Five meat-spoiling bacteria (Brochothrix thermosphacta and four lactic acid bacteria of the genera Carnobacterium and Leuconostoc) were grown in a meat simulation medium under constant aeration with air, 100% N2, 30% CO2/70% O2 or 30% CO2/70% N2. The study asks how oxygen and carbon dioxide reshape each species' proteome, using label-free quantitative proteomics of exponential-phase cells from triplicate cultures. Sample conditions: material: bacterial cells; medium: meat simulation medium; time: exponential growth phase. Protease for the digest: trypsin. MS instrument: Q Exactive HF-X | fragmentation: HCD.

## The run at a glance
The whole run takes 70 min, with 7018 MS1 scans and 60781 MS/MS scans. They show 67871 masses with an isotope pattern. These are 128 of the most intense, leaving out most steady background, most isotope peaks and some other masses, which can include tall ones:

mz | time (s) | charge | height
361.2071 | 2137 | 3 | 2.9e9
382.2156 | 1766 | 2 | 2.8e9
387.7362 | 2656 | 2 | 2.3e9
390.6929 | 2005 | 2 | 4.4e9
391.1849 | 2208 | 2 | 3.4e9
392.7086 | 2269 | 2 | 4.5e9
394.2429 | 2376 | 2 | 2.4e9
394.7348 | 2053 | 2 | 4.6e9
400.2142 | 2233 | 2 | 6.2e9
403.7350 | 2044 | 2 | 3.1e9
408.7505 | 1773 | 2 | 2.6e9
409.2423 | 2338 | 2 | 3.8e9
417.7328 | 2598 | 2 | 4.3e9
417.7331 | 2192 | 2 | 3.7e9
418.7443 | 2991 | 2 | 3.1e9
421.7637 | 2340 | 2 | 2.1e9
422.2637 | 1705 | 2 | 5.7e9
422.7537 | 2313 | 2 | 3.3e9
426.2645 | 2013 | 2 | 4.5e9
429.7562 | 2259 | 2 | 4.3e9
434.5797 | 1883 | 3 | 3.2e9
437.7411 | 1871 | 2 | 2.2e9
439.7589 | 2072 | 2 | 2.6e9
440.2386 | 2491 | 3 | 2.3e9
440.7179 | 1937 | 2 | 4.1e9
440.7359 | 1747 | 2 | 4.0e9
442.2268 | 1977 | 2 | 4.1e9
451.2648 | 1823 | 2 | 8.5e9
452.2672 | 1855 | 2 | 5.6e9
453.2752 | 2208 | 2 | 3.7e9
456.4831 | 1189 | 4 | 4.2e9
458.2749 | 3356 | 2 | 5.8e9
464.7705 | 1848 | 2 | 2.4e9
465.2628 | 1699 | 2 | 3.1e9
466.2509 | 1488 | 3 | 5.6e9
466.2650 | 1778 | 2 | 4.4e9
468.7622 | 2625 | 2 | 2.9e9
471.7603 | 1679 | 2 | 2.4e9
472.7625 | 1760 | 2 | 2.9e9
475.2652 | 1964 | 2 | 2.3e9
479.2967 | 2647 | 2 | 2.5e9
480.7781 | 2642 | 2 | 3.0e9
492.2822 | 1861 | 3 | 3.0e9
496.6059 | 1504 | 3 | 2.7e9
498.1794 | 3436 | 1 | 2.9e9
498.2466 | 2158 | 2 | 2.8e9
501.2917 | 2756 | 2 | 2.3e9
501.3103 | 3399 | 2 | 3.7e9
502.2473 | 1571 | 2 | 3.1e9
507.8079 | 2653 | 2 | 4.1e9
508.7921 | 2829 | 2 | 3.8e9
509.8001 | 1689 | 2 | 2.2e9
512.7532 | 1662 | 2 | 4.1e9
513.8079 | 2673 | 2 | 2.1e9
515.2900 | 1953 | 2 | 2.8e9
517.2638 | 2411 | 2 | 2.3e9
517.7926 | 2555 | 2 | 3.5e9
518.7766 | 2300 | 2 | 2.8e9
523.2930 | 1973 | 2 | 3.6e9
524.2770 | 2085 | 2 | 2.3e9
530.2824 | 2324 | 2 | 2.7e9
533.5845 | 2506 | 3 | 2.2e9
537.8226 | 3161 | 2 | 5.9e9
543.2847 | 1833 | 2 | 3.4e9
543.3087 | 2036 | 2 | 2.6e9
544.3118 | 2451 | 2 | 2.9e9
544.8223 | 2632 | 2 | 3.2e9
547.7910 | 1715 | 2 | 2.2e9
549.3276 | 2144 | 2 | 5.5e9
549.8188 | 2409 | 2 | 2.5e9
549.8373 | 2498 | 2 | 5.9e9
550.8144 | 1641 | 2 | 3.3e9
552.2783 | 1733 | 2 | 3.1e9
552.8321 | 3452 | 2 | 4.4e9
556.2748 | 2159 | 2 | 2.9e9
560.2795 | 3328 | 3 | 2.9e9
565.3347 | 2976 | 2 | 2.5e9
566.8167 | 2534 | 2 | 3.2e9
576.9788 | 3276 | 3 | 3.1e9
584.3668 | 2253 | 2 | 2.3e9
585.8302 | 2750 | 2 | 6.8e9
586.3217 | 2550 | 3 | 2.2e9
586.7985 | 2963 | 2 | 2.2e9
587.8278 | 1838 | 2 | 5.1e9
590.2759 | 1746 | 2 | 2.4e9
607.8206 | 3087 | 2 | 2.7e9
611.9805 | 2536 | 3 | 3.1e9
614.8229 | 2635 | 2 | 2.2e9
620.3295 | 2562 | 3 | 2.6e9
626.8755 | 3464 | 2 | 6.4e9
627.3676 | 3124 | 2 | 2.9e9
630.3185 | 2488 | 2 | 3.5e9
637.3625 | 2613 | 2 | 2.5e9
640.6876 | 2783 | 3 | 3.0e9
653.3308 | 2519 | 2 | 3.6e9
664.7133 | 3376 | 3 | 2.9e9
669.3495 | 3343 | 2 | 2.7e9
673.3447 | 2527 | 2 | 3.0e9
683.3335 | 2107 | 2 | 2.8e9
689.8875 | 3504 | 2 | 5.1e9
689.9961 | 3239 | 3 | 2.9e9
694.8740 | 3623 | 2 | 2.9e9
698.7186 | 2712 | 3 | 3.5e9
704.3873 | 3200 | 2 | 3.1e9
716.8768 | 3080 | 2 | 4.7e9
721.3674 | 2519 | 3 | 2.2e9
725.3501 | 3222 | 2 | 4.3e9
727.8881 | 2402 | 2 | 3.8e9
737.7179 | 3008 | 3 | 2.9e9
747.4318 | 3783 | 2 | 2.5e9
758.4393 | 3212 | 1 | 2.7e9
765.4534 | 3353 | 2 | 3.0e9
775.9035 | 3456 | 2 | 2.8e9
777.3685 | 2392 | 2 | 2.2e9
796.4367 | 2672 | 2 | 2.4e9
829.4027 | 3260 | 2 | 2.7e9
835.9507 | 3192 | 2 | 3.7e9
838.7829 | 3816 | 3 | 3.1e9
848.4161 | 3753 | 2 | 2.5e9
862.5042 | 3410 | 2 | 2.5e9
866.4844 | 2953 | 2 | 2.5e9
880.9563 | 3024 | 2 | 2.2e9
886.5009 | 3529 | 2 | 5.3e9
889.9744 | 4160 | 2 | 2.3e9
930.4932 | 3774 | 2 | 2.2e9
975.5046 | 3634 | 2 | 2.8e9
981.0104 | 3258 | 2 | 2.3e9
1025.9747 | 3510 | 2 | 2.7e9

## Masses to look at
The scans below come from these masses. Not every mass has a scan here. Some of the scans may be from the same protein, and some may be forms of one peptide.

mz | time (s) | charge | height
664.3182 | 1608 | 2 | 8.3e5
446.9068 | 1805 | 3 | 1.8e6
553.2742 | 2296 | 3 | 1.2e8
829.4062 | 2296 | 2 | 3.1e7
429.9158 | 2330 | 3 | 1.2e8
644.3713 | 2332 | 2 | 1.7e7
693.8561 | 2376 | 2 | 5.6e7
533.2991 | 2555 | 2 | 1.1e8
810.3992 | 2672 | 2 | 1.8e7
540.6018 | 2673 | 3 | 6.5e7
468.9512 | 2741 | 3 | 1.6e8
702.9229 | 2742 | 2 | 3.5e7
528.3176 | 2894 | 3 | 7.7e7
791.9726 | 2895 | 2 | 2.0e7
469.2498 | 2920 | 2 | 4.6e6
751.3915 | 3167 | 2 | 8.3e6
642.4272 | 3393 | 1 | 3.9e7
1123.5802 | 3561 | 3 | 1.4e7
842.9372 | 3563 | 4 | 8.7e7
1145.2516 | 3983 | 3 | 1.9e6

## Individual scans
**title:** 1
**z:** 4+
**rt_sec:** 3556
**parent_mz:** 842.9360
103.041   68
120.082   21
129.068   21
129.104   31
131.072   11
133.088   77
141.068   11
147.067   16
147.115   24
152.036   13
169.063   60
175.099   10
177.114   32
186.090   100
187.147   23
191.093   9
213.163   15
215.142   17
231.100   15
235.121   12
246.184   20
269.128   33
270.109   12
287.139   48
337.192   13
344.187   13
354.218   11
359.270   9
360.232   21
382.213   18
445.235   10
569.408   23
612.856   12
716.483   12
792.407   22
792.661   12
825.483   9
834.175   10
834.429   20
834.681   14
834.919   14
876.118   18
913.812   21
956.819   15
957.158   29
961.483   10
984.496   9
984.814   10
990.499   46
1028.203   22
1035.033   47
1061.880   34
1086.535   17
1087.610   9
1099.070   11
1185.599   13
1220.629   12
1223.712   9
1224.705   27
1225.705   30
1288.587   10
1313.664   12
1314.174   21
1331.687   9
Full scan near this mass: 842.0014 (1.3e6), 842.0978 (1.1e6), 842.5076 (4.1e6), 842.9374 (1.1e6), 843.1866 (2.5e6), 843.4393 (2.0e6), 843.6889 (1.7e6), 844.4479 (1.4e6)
Matched peaks: 186.09 is b_2, 169.06 is b_2-NH3, 287.14 is b_3, 1035.03 is y_18 2+, 990.50 is y_25 3+, 1061.88 is y_27 3+, 269.13 is b_3-H2O, 129.10 is y_1-H2O, 957.16 is y_24 3+ isotope, 147.12 is y_1, 569.41 is y_5, 187.15 is int TL-CO, 1028.20 is y_26 3+, 1314.17 is y_22 2+ isotope, 120.08 is imm(F), 913.81 is y_23 3+, 246.18 is y_2, 382.21 is b_4-H2O, 876.12 is y_22 3+, 215.14 is int TL, 956.82 is y_24 3+, 213.16 is int LV, 231.10 is int TE, 344.19 is int LTE, 1313.66 is y_22 2+, 716.48 is y_6, 1220.63 is y_21 2+, 270.11 is b_3-NH3, 1099.07 is y_19 2+, 445.24 is int TLTE, 1087.61 is y_9, 1331.69 is y_11, 359.27 is y_3
Top hit: GQTLTEIWNEKPELFGGHDENQEFPLLVK [very strong]
Protein: Mannose-6-phosphate isomerase (KII88_09035, A0AB35G1C0)

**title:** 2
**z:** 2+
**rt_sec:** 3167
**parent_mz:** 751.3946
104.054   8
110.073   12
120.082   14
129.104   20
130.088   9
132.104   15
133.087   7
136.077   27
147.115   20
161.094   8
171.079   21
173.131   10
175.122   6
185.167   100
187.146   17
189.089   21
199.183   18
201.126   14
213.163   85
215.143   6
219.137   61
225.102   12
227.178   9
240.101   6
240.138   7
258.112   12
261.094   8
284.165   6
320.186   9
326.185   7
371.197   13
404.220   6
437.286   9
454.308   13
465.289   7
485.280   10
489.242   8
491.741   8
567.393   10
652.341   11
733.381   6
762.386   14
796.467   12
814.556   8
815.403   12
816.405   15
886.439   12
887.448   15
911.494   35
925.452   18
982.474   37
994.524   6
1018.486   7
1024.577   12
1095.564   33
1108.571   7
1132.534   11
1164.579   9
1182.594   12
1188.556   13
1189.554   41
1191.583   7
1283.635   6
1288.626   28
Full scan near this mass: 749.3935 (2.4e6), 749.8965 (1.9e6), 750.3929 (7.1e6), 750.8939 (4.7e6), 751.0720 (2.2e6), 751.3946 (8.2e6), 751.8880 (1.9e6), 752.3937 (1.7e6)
Matched peaks: no ion series assigned
Top hit: unknown

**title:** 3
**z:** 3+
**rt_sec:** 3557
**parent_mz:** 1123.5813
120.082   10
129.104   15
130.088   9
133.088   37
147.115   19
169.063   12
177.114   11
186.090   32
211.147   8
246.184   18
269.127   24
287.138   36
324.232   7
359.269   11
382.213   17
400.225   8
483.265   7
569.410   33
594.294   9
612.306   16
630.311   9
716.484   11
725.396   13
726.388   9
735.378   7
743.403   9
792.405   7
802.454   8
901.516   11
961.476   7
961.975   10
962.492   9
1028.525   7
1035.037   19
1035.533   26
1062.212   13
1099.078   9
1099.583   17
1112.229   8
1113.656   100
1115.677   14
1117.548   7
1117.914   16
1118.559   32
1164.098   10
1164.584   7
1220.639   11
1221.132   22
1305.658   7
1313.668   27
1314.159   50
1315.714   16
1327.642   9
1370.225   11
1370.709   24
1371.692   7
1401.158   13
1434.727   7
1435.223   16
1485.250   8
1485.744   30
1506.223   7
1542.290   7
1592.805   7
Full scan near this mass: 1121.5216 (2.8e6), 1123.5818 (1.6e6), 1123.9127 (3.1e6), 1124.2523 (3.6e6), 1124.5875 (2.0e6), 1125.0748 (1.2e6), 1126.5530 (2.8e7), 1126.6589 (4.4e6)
The same neutral mass as scan 1, in a different charge state and at about the same time. Recurring here: that scan's y_2, y_3, y_5, y_6, y_18 2+, y_19 2+, y_21 2+ and y_22 2+.
Matched peaks: 1314.16 is y_22 2+ isotope, 287.14 is b_3, 569.41 is y_5, 186.09 is b_2, 1313.67 is y_22 2+, 1035.53 is y_18 2+ isotope, 269.13 is b_3-H2O, 1221.13 is y_21 2+ isotope, 147.12 is y_1, 1035.04 is y_18 2+, 246.18 is y_2, 1099.58 is y_19 2+ isotope, 382.21 is b_4-H2O, 1117.91 is parent-NH3 3+, 612.31 is b_6-H2O, 1435.22 is y_24 2+ isotope, 129.10 is y_1-H2O, 725.40 is b_7-H2O, 169.06 is b_2-NH3, 359.27 is y_3, 1370.23 is y_23 2+, 1220.64 is y_21 2+, 716.48 is y_6, 120.08 is imm(F), 1099.08 is y_19 2+, 743.40 is b_7, 630.31 is b_6, 130.09 is y_1-NH3, 1485.25 is y_25 2+, 400.23 is b_4, 483.27 is b_5-H2O, 324.23 is int PLL, 1434.73 is y_24 2+
Top hit: GQTLTEIWNEKPELFGGHDENQEFPLLVK [strong]
Protein: Mannose-6-phosphate isomerase (KII88_09035, A0AB35G1C0)

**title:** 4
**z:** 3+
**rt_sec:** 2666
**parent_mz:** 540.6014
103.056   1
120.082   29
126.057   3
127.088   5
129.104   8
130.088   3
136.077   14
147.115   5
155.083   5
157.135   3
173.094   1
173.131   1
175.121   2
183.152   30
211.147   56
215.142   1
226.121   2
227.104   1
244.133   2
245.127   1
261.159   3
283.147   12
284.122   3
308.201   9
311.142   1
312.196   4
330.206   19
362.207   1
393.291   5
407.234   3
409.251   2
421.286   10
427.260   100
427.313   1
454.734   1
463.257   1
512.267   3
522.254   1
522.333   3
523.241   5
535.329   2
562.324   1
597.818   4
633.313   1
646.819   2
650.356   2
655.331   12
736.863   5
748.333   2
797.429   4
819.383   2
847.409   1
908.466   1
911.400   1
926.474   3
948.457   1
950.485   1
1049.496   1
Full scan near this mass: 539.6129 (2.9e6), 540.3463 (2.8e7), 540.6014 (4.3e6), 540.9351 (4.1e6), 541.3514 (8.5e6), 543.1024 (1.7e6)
Matched peaks: 120.08 is imm(F), 136.08 is imm(Y), 283.15 is a_2, 655.33 is y_11 2+, 129.10 is y_1-H2O, 736.86 is y_12 2+, 147.12 is y_1, 597.82 is y_10 2+, 261.16 is y_2, 130.09 is y_1-NH3, 244.13 is y_2-NH3, 646.82 is y_11-NH3 2+, 463.26 is y_4, 362.21 is y_3, 173.09 is y_3-NH3 2+, 311.14 is b_2, 562.32 is y_5
Top hit: FYDFDRVDVTTNK [very strong]
Protein: Mannose-6-phosphate isomerase (KII88_09035, A0AB35G1C0)

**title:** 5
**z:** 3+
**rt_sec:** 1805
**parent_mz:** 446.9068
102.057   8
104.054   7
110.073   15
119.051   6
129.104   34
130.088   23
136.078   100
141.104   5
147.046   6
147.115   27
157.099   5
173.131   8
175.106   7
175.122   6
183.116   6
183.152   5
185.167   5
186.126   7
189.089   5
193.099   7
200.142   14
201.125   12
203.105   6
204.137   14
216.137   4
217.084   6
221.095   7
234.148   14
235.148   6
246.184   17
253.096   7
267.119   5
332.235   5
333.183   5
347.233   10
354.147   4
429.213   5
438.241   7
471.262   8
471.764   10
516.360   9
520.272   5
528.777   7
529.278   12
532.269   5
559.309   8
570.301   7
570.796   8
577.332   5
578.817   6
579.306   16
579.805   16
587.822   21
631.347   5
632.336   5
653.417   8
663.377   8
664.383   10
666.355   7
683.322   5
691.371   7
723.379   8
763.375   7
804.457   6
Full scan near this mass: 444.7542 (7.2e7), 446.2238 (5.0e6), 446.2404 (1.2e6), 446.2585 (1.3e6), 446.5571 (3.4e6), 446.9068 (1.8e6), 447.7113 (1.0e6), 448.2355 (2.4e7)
Matched peaks: no ion series assigned
Top hit: unidentified

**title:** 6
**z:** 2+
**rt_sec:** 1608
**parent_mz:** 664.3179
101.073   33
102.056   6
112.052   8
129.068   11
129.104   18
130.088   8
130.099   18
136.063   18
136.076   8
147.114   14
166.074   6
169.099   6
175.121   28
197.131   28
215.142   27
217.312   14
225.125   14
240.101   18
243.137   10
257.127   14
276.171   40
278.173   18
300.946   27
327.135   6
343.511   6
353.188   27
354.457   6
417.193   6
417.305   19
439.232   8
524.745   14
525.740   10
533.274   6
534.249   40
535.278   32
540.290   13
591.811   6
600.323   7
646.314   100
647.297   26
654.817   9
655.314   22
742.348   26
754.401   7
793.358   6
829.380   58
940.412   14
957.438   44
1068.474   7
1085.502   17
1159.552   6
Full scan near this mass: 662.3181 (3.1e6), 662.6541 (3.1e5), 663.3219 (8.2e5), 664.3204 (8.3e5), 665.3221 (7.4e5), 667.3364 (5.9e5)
Matched peaks: 829.38 is y_7, 957.44 is y_8, 534.25 is y_9-H2O 2+, 101.07 is imm(Q), 175.12 is y_1, 353.19 is b_3-H2O, 215.14 is a_2, 742.35 is y_6, 655.31 is y_5, 1085.50 is y_9, 225.13 is b_2-H2O, 940.41 is y_8-NH3, 540.29 is y_4, 243.14 is b_2, 136.08 is imm(Y), 439.23 is y_3, 1068.47 is y_9-NH3, 102.06 is a_1
Top hit: EIQQSSDTTYR [very strong]
Protein: Mannose-6-phosphate isomerase (KII88_09035, A0AB35G1C0)

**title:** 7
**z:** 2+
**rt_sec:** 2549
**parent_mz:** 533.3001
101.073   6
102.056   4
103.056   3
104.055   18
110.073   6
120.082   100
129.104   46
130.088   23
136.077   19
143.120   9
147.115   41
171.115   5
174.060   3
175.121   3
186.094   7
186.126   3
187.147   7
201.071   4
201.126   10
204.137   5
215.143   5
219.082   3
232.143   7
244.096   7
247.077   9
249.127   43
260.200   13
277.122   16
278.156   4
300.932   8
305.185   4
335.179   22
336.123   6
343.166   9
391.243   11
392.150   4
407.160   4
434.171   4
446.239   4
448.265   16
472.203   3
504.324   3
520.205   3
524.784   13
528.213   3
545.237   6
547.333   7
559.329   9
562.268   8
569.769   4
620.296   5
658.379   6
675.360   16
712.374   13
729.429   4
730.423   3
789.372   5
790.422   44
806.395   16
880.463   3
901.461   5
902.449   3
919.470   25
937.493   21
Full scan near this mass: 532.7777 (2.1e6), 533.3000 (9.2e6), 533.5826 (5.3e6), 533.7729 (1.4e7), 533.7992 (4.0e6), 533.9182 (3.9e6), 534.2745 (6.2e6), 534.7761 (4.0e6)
Matched peaks: 120.08 is imm(F), 129.10 is y_1-H2O, 147.12 is y_1, 919.47 is b_8, 130.09 is y_1-NH3, 937.49 is y_8, 104.06 is imm(M), 675.36 is b_6, 806.40 is b_7, 524.78 is parent-NH3 2+, 260.20 is y_2, 391.24 is y_3, 562.27 is b_5, 545.24 is b_5-NH3, 789.37 is b_7-NH3, 901.46 is b_8-H2O, 434.17 is int GDNF, 504.32 is y_4, 880.46 is y_7, 902.45 is b_8-NH3, 186.13 is b_2
Top hit: KGDNFIMLK [very strong]
Protein: Mannose-6-phosphate isomerase (KII88_09035, A0AB35G1C0)
Apparently also in the isolation window: FEDQVIGMK (2+), giving 277.12 is b_2, 278.16 is y_2, 335.18 is y_3, 392.15 is b_3, 448.27 is y_4, 520.21 is b_4, 547.33 is y_5, 790.42 is y_7

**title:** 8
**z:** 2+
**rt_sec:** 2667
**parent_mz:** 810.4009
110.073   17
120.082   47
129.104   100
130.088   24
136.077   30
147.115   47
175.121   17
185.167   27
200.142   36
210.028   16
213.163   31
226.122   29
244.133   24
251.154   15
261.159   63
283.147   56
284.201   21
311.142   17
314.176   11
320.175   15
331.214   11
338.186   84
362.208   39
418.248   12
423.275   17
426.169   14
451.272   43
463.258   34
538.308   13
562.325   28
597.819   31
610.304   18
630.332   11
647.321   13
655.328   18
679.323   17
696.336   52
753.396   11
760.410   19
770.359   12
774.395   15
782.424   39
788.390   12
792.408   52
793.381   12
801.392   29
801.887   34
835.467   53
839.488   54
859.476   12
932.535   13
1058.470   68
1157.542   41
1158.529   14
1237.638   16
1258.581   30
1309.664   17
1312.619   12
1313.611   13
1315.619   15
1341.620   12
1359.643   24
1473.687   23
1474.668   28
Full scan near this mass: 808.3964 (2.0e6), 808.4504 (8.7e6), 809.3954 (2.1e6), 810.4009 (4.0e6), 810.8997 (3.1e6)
Same neutral mass as scan 4, in a different charge state and at about the same time. Recurring here: scan 4's b_2, y_1, y_2, y_3, y_4, y_5, y_10 2+ and y_11 2+.
Matched peaks: 129.10 is y_1-H2O, 1058.47 is b_8, 261.16 is y_2, 283.15 is a_2, 120.08 is imm(F), 147.12 is y_1, 1157.54 is b_9, 362.21 is y_3, 463.26 is y_4, 801.89 is parent-NH3 2+, 597.82 is y_10 2+, 1258.58 is b_10, 136.08 is imm(Y), 801.39 is parent-H2O 2+, 562.33 is y_5, 130.09 is y_1-NH3, 244.13 is y_2-NH3, 1359.64 is b_11, 1473.69 is b_12, 655.33 is y_11 2+, 1309.66 is y_11, 311.14 is b_2, 426.17 is b_3, 932.54 is y_8, 1341.62 is b_11-H2O, 314.18 is int VDV
Top hit: FYDFDRVDVTTNK [very strong]
Protein: Mannose-6-phosphate isomerase (KII88_09035, A0AB35G1C0)

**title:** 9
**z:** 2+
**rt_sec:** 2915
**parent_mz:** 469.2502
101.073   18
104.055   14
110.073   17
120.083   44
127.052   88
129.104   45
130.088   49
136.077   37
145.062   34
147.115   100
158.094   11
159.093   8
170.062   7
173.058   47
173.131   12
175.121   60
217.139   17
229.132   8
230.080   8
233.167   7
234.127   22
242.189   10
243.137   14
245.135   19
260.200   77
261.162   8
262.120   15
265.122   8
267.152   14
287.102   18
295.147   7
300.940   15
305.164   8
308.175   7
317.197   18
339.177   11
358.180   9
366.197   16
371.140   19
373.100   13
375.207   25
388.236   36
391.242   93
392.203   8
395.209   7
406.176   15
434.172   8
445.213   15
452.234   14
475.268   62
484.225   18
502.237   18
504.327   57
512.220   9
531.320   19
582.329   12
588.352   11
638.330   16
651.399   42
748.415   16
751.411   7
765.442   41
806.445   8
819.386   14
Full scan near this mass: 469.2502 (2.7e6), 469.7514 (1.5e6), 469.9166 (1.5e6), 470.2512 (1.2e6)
Compared with scan 7, this peptide measures about 128.10 Da lighter. Recurring here: that scan's y_1, y_2, y_3 and y_4. Moved by the same mass: scan 7's b_5 to 434.17 (b_4 here).
Matched peaks: 147.12 is y_1, 391.24 is y_3, 260.20 is y_2, 504.33 is y_4, 130.09 is y_1-NH3, 173.06 is b_2, 129.10 is y_1-H2O, 120.08 is imm(F), 651.40 is y_5, 765.44 is y_6, 145.06 is a_2, 375.21 is int NFI, 234.13 is int NF-CO, 245.14 is int IM, 287.10 is b_3, 217.14 is int IM-CO, 748.42 is y_6-NH3, 262.12 is int NF, 406.18 is a_4, 104.06 is imm(M), 242.19 is y_2-H2O, 230.08 is int DN, 261.16 is int FI, 434.17 is b_4, 392.20 is int FIM, 233.17 is int FI-CO
Top hit: GDNFIMLK [very strong]
Protein: Mannose-6-phosphate isomerase (KII88_09035, A0AB35G1C0)
Apparently also in the isolation window: GIHSFYNLSAAAR (3+), giving 175.12 is y_1, 308.18 is b_3, 317.20 is y_3, 388.24 is y_4, 395.21 is b_4, 475.27 is y_5, 588.35 is y_6, 819.39 is b_7

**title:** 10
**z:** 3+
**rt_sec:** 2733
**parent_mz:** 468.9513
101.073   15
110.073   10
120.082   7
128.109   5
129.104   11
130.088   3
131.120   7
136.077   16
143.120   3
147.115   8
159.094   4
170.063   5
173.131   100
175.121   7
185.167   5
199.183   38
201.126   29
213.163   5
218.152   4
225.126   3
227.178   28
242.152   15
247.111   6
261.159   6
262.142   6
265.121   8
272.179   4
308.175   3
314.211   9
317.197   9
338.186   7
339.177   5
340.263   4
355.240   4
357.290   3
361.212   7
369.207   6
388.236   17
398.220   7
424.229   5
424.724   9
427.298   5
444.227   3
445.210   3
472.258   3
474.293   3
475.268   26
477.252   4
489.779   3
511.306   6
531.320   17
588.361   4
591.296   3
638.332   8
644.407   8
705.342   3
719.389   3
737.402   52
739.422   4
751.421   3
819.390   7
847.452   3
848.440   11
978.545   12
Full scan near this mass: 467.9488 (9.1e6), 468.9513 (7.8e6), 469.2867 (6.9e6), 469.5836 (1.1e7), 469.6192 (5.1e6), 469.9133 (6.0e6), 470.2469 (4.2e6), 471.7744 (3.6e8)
Matched peaks: 173.13 is a_2, 737.40 is y_6, 199.18 is int LI-CO, 201.13 is b_2, 227.18 is int LI, 101.07 is imm(Q), 242.15 is int LQ, 978.55 is y_8, 129.10 is y_1-H2O, 848.44 is y_7-NH3, 110.07 is imm(H), 314.21 is b_3, 424.72 is y_7-NH3 2+, 147.12 is y_1, 398.22 is y_3, 511.31 is y_4, 369.21 is y_6 2+, 261.16 is y_2, 185.17 is int VL-CO, 424.23 is y_7-H2O 2+, 427.30 is b_4, 213.16 is int VL, 340.26 is int LIL, 355.24 is int ILQ, 477.25 is int PELH, 847.45 is y_7-H2O, 591.30 is int PELHN, 489.78 is y_8 2+, 130.09 is y_1-NH3, 719.39 is y_6-H2O
Top hit: TVLILQPELHNK [very strong]
Protein: Mannose-6-phosphate isomerase (KII88_09035, A0AB35G1C0)

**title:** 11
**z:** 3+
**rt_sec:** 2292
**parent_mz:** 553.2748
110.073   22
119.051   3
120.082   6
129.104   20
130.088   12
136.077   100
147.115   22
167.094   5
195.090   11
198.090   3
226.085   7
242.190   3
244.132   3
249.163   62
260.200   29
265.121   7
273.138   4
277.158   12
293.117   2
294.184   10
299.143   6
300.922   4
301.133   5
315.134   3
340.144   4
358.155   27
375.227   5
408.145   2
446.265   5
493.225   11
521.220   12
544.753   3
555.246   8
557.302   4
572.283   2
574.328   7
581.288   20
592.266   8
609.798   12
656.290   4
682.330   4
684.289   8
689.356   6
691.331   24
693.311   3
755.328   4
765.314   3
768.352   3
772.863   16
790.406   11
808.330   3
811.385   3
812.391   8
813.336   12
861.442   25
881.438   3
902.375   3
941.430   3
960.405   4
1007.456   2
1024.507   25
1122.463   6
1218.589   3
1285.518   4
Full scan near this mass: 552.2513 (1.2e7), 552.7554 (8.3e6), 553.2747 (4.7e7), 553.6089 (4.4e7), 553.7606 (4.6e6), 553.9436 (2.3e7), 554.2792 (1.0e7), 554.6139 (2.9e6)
Matched peaks: 136.08 is imm(Y), 249.16 is a_2, 260.20 is y_2, 358.16 is int YGH, 861.44 is y_8, 1024.51 is y_9, 691.33 is y_12 2+, 110.07 is imm(H), 147.12 is y_1, 129.10 is y_1-H2O, 581.29 is y_10 2+, 772.86 is y_13 2+, 609.80 is y_11 2+, 130.09 is y_1-NH3, 521.22 is int YYGH, 277.16 is b_2, 790.41 is y_7, 195.09 is int GH, 574.33 is y_5, 689.36 is y_6, 375.23 is y_3, 301.13 is int HY, 167.09 is int GH-CO, 446.27 is y_4, 682.33 is y_12-H2O 2+, 557.30 is y_5-NH3, 273.14 is int HY-CO, 1218.59 is y_11, 315.13 is int DQA, 242.19 is y_2-H2O, 572.28 is y_10-H2O 2+
Top hit: LYYGHYATDQADLK [very strong]
Protein: Mannose-6-phosphate isomerase (KII88_09035, A0AB35G1C0)

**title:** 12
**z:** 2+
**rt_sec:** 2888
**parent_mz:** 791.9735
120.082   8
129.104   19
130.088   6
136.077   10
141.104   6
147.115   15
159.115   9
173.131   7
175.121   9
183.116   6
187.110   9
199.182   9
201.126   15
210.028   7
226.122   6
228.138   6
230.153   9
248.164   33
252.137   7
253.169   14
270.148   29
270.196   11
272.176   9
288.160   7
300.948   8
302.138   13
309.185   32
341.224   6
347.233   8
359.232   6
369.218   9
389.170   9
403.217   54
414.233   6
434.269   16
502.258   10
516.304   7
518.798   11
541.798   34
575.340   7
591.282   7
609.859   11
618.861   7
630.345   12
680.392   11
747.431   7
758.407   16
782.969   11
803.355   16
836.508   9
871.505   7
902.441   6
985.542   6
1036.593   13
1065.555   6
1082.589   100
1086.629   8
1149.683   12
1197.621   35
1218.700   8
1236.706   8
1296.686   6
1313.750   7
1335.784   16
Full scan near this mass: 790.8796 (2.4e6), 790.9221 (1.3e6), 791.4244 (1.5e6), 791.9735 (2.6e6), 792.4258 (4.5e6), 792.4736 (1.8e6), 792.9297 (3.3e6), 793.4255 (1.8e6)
Matched peaks: 248.16 is y_2, 129.10 is y_1-H2O, 434.27 is y_4, 1335.78 is b_12, 147.12 is y_1, 253.17 is b_2-NH3, 1036.59 is b_9, 1149.68 is b_10, 518.80 is b_9 2+, 782.97 is parent-H2O 2+, 270.20 is b_2, 609.86 is b_11-H2O 2+, 230.15 is y_2-H2O, 836.51 is b_7, 1236.71 is b_11, 347.23 is y_3, 1218.70 is b_11-H2O, 747.43 is y_7, 575.34 is b_10 2+, 1313.75 is y_12, 618.86 is b_11 2+, 130.09 is y_1-NH3
Top hit: LRPLQIDEAISVTK [very strong]
Protein: Mannose-6-phosphate isomerase (KII88_09035, A0AB35G1C0)
Apparently also in the isolation window: LSSVDPNLQNIPMR (2+), giving 175.12 is y_1, 201.13 is b_2, 288.16 is b_3, 403.22 is y_3, 502.26 is b_5, 516.30 is y_4, 630.35 is y_5, 758.41 is y_6, 985.54 is y_8, 1082.59 is y_9, 1197.62 is y_10, 1296.69 is y_11

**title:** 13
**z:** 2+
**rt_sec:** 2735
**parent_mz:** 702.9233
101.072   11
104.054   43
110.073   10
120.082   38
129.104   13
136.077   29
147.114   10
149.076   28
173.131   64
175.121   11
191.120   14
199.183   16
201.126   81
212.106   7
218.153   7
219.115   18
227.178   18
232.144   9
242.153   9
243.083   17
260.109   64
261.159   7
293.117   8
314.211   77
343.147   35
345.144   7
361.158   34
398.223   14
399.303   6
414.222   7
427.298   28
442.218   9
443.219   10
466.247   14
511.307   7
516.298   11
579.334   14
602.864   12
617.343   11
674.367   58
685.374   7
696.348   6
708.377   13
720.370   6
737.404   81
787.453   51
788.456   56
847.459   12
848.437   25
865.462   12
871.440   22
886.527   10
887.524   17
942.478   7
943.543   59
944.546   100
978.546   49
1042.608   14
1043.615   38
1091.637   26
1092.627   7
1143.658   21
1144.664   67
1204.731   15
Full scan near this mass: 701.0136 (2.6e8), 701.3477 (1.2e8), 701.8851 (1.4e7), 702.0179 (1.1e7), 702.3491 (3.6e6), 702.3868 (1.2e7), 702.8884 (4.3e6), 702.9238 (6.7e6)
Same neutral mass as scan 10, at another charge and at about the same time. Recurring here: scan 10's b_3, b_4, y_1, y_2, y_3, y_4, y_6 and y_8.
Matched peaks: 737.40 is y_6, 201.13 is b_2, 314.21 is b_3, 173.13 is a_2, 978.55 is y_8, 427.30 is b_4, 1091.64 is y_9, 848.44 is y_7-NH3, 1204.73 is y_10, 398.22 is y_3, 129.10 is y_1-H2O, 602.86 is y_10 2+, 847.46 is y_7-H2O, 865.46 is y_7, 101.07 is imm(Q), 147.11 is y_1, 110.07 is imm(H), 261.16 is y_2, 511.31 is y_4, 720.37 is y_6-NH3, 399.30 is a_4
Top hit: TVLILQPELHNK [very strong]
Protein: Mannose-6-phosphate isomerase (KII88_09035, A0AB35G1C0)
Apparently also in the isolation window: MQTVGVIGTGNIGR (2+), giving 175.12 is y_1, 232.14 is y_2, 260.11 is b_2, 361.16 is b_3, 516.30 is y_5, 617.34 is y_6, 674.37 is y_7, 787.45 is y_8, 886.53 is y_9, 943.54 is y_10, 1042.61 is y_11, 1143.66 is y_12

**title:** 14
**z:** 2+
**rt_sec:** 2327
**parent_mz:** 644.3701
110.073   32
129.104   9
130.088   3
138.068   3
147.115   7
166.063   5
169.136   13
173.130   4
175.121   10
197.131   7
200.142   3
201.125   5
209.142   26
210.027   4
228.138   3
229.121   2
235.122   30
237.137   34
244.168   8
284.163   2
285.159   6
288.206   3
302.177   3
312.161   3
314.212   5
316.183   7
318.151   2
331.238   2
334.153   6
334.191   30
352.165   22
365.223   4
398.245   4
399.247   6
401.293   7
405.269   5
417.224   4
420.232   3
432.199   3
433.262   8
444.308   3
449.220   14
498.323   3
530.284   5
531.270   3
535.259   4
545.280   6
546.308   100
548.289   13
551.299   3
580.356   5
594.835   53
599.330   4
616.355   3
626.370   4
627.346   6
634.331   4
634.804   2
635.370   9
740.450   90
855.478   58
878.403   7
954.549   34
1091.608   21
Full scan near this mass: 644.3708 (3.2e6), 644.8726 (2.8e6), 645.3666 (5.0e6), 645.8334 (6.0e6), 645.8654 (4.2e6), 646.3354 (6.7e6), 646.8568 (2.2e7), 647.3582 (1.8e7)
Matched peaks: 546.31 is y_9 2+, 740.45 is y_6, 855.48 is y_7, 594.84 is y_10 2+, 954.55 is y_8, 237.14 is int HV, 110.07 is imm(H), 235.12 is int PH, 334.19 is b_3, 209.14 is int HV-CO, 352.17 is int HVD, 1091.61 is y_9, 449.22 is int PHVD, 169.14 is a_2, 548.29 is b_5, 175.12 is y_1, 635.37 is parent-H2O 2+, 433.26 is b_4, 316.18 is b_3-H2O, 197.13 is b_2, 405.27 is a_4, 417.22 is y_3, 626.37 is y_5-NH3, 312.16 is int VDP, 200.14 is int LN-CO, 228.14 is int LN
Top hit: VPHVDPILNQR [very strong]
Protein: Mannose-6-phosphate isomerase (KII88_09035, A0AB35G1C0)

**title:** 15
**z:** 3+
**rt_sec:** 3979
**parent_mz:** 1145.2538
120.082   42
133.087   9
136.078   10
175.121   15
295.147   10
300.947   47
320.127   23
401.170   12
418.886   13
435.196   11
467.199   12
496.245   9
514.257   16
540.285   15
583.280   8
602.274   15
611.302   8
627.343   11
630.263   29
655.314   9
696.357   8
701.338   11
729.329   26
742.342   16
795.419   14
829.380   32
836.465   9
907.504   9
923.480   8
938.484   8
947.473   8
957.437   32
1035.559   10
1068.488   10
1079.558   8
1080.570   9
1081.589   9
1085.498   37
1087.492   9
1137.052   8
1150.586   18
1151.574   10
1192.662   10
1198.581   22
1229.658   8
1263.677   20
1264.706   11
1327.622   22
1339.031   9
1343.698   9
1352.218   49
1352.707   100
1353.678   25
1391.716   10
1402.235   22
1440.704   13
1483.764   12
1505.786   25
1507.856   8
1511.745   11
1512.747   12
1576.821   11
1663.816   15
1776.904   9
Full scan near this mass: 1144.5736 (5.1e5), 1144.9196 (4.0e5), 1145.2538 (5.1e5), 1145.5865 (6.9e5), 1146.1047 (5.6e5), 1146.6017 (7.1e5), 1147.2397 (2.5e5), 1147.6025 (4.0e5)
Matched peaks: 1352.22 is y_26 2+, 120.08 is imm(F), 1085.50 is y_9, 957.44 is y_8, 829.38 is y_7, 630.26 is b_5, 729.33 is b_6, 320.13 is b_3, 1327.62 is y_11, 1198.58 is y_10, 742.34 is y_6, 175.12 is y_1, 540.29 is y_4, 1440.70 is y_12, 467.20 is b_4, 1512.75 is y_13 isotope, 1511.75 is y_13, 701.34 is a_6, 136.08 is imm(Y), 1068.49 is y_9-NH3, 1343.70 is y_26-NH3 2+, 655.31 is y_5, 611.30 is int PAGTFH, 1229.66 is b_24-NH3 2+
Top hit: GDFFYVPAGTFHALGAGVLALEIQQSSDTTYR via the M+2 peak [strong]
Protein: Mannose-6-phosphate isomerase (KII88_09035, A0AB35G1C0)

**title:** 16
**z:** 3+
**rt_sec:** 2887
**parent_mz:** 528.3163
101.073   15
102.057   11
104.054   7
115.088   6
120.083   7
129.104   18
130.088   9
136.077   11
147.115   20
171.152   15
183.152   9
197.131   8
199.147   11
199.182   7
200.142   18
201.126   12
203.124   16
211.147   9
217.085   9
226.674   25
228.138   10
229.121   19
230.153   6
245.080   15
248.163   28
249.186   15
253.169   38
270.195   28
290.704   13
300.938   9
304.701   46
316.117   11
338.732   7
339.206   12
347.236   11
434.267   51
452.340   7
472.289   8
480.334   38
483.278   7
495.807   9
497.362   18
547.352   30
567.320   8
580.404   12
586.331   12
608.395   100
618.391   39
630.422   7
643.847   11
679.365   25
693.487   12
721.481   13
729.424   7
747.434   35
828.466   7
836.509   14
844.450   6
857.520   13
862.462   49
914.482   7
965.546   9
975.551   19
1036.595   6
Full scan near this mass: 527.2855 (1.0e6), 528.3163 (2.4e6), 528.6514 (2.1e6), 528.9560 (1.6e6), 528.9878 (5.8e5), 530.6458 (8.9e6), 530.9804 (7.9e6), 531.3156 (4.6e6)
Same neutral mass as scan 12, at another charge and at about the same time. Shared peaks include that scan's b_2, b_7, b_9, y_1, y_2, y_3, y_4 and y_7.
Matched peaks: 608.40 is b_5, 434.27 is y_4, 862.46 is y_8, 304.70 is b_5 2+, 618.39 is y_6, 480.33 is b_4, 253.17 is b_2-NH3, 747.43 is y_7, 547.35 is y_5, 270.20 is b_2, 248.16 is y_2, 147.12 is y_1, 975.55 is y_9, 229.12 is int ID, 129.10 is y_1-H2O, 101.07 is imm(Q), 245.08 is int DE, 836.51 is b_7, 721.48 is b_6, 580.40 is a_5, 693.49 is a_6, 339.21 is int PLQ, 201.13 is int IS, 316.12 is int DEA, 102.06 is imm(E), 347.24 is y_3, 183.15 is int PL-CO, 211.15 is int PL, 130.09 is y_1-NH3, 217.09 is int DE-CO, 965.55 is b_8, 567.32 is int PLQID, 729.42 is y_7-H2O, 452.34 is a_4, 483.28 is b_8 2+, 1036.60 is b_9, 844.45 is y_8-H2O, 230.15 is y_2-H2O
Top hit: LRPLQIDEAISVTK [very strong]
Protein: Mannose-6-phosphate isomerase (KII88_09035, A0AB35G1C0)

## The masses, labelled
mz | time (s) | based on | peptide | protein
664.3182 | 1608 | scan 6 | EIQQSSDTTYR | Mannose-6-phosphate isomerase (A0AB35G1C0)
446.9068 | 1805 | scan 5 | unknown | -
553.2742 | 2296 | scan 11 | LYYGHYATDQADLK | Mannose-6-phosphate isomerase (A0AB35G1C0)
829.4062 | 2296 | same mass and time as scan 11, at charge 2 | LYYGHYATDQADLK | Mannose-6-phosphate isomerase (A0AB35G1C0)
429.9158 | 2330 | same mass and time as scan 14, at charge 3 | VPHVDPILNQR | Mannose-6-phosphate isomerase (A0AB35G1C0)
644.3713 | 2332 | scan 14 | VPHVDPILNQR | Mannose-6-phosphate isomerase (A0AB35G1C0)
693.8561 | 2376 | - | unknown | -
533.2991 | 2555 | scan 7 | KGDNFIMLK | Mannose-6-phosphate isomerase (A0AB35G1C0)
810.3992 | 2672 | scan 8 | FYDFDRVDVTTNK | Mannose-6-phosphate isomerase (A0AB35G1C0)
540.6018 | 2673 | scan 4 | FYDFDRVDVTTNK | Mannose-6-phosphate isomerase (A0AB35G1C0)
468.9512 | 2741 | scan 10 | TVLILQPELHNK | Mannose-6-phosphate isomerase (A0AB35G1C0)
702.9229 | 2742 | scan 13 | TVLILQPELHNK | Mannose-6-phosphate isomerase (A0AB35G1C0)
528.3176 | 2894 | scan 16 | LRPLQIDEAISVTK | Mannose-6-phosphate isomerase (A0AB35G1C0)
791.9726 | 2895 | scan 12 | LRPLQIDEAISVTK | Mannose-6-phosphate isomerase (A0AB35G1C0)
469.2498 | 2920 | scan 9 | GDNFIMLK | Mannose-6-phosphate isomerase (A0AB35G1C0)
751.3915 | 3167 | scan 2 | unknown | -
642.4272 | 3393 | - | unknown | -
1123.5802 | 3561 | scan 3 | GQTLTEIWNEKPELFGGHDENQEFPLLVK | Mannose-6-phosphate isomerase (A0AB35G1C0)
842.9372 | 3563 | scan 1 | GQTLTEIWNEKPELFGGHDENQEFPLLVK | Mannose-6-phosphate isomerase (A0AB35G1C0)
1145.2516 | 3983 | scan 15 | GDFFYVPAGTFHALGAGVLALEIQQSSDTTYR via the M+2 peak | Mannose-6-phosphate isomerase (A0AB35G1C0)

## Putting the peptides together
- Scans 1, 3, 4, 6, 7, 8, 9, 10, 11, 12, 13, 14, 15 and 16: 10 peptides of Mannose-6-phosphate isomerase (KII88_09035, A0AB35G1C0). These scans cover residues 2-13, 55-83, 123-136, 156-225 and 285-293 of its 326 residues.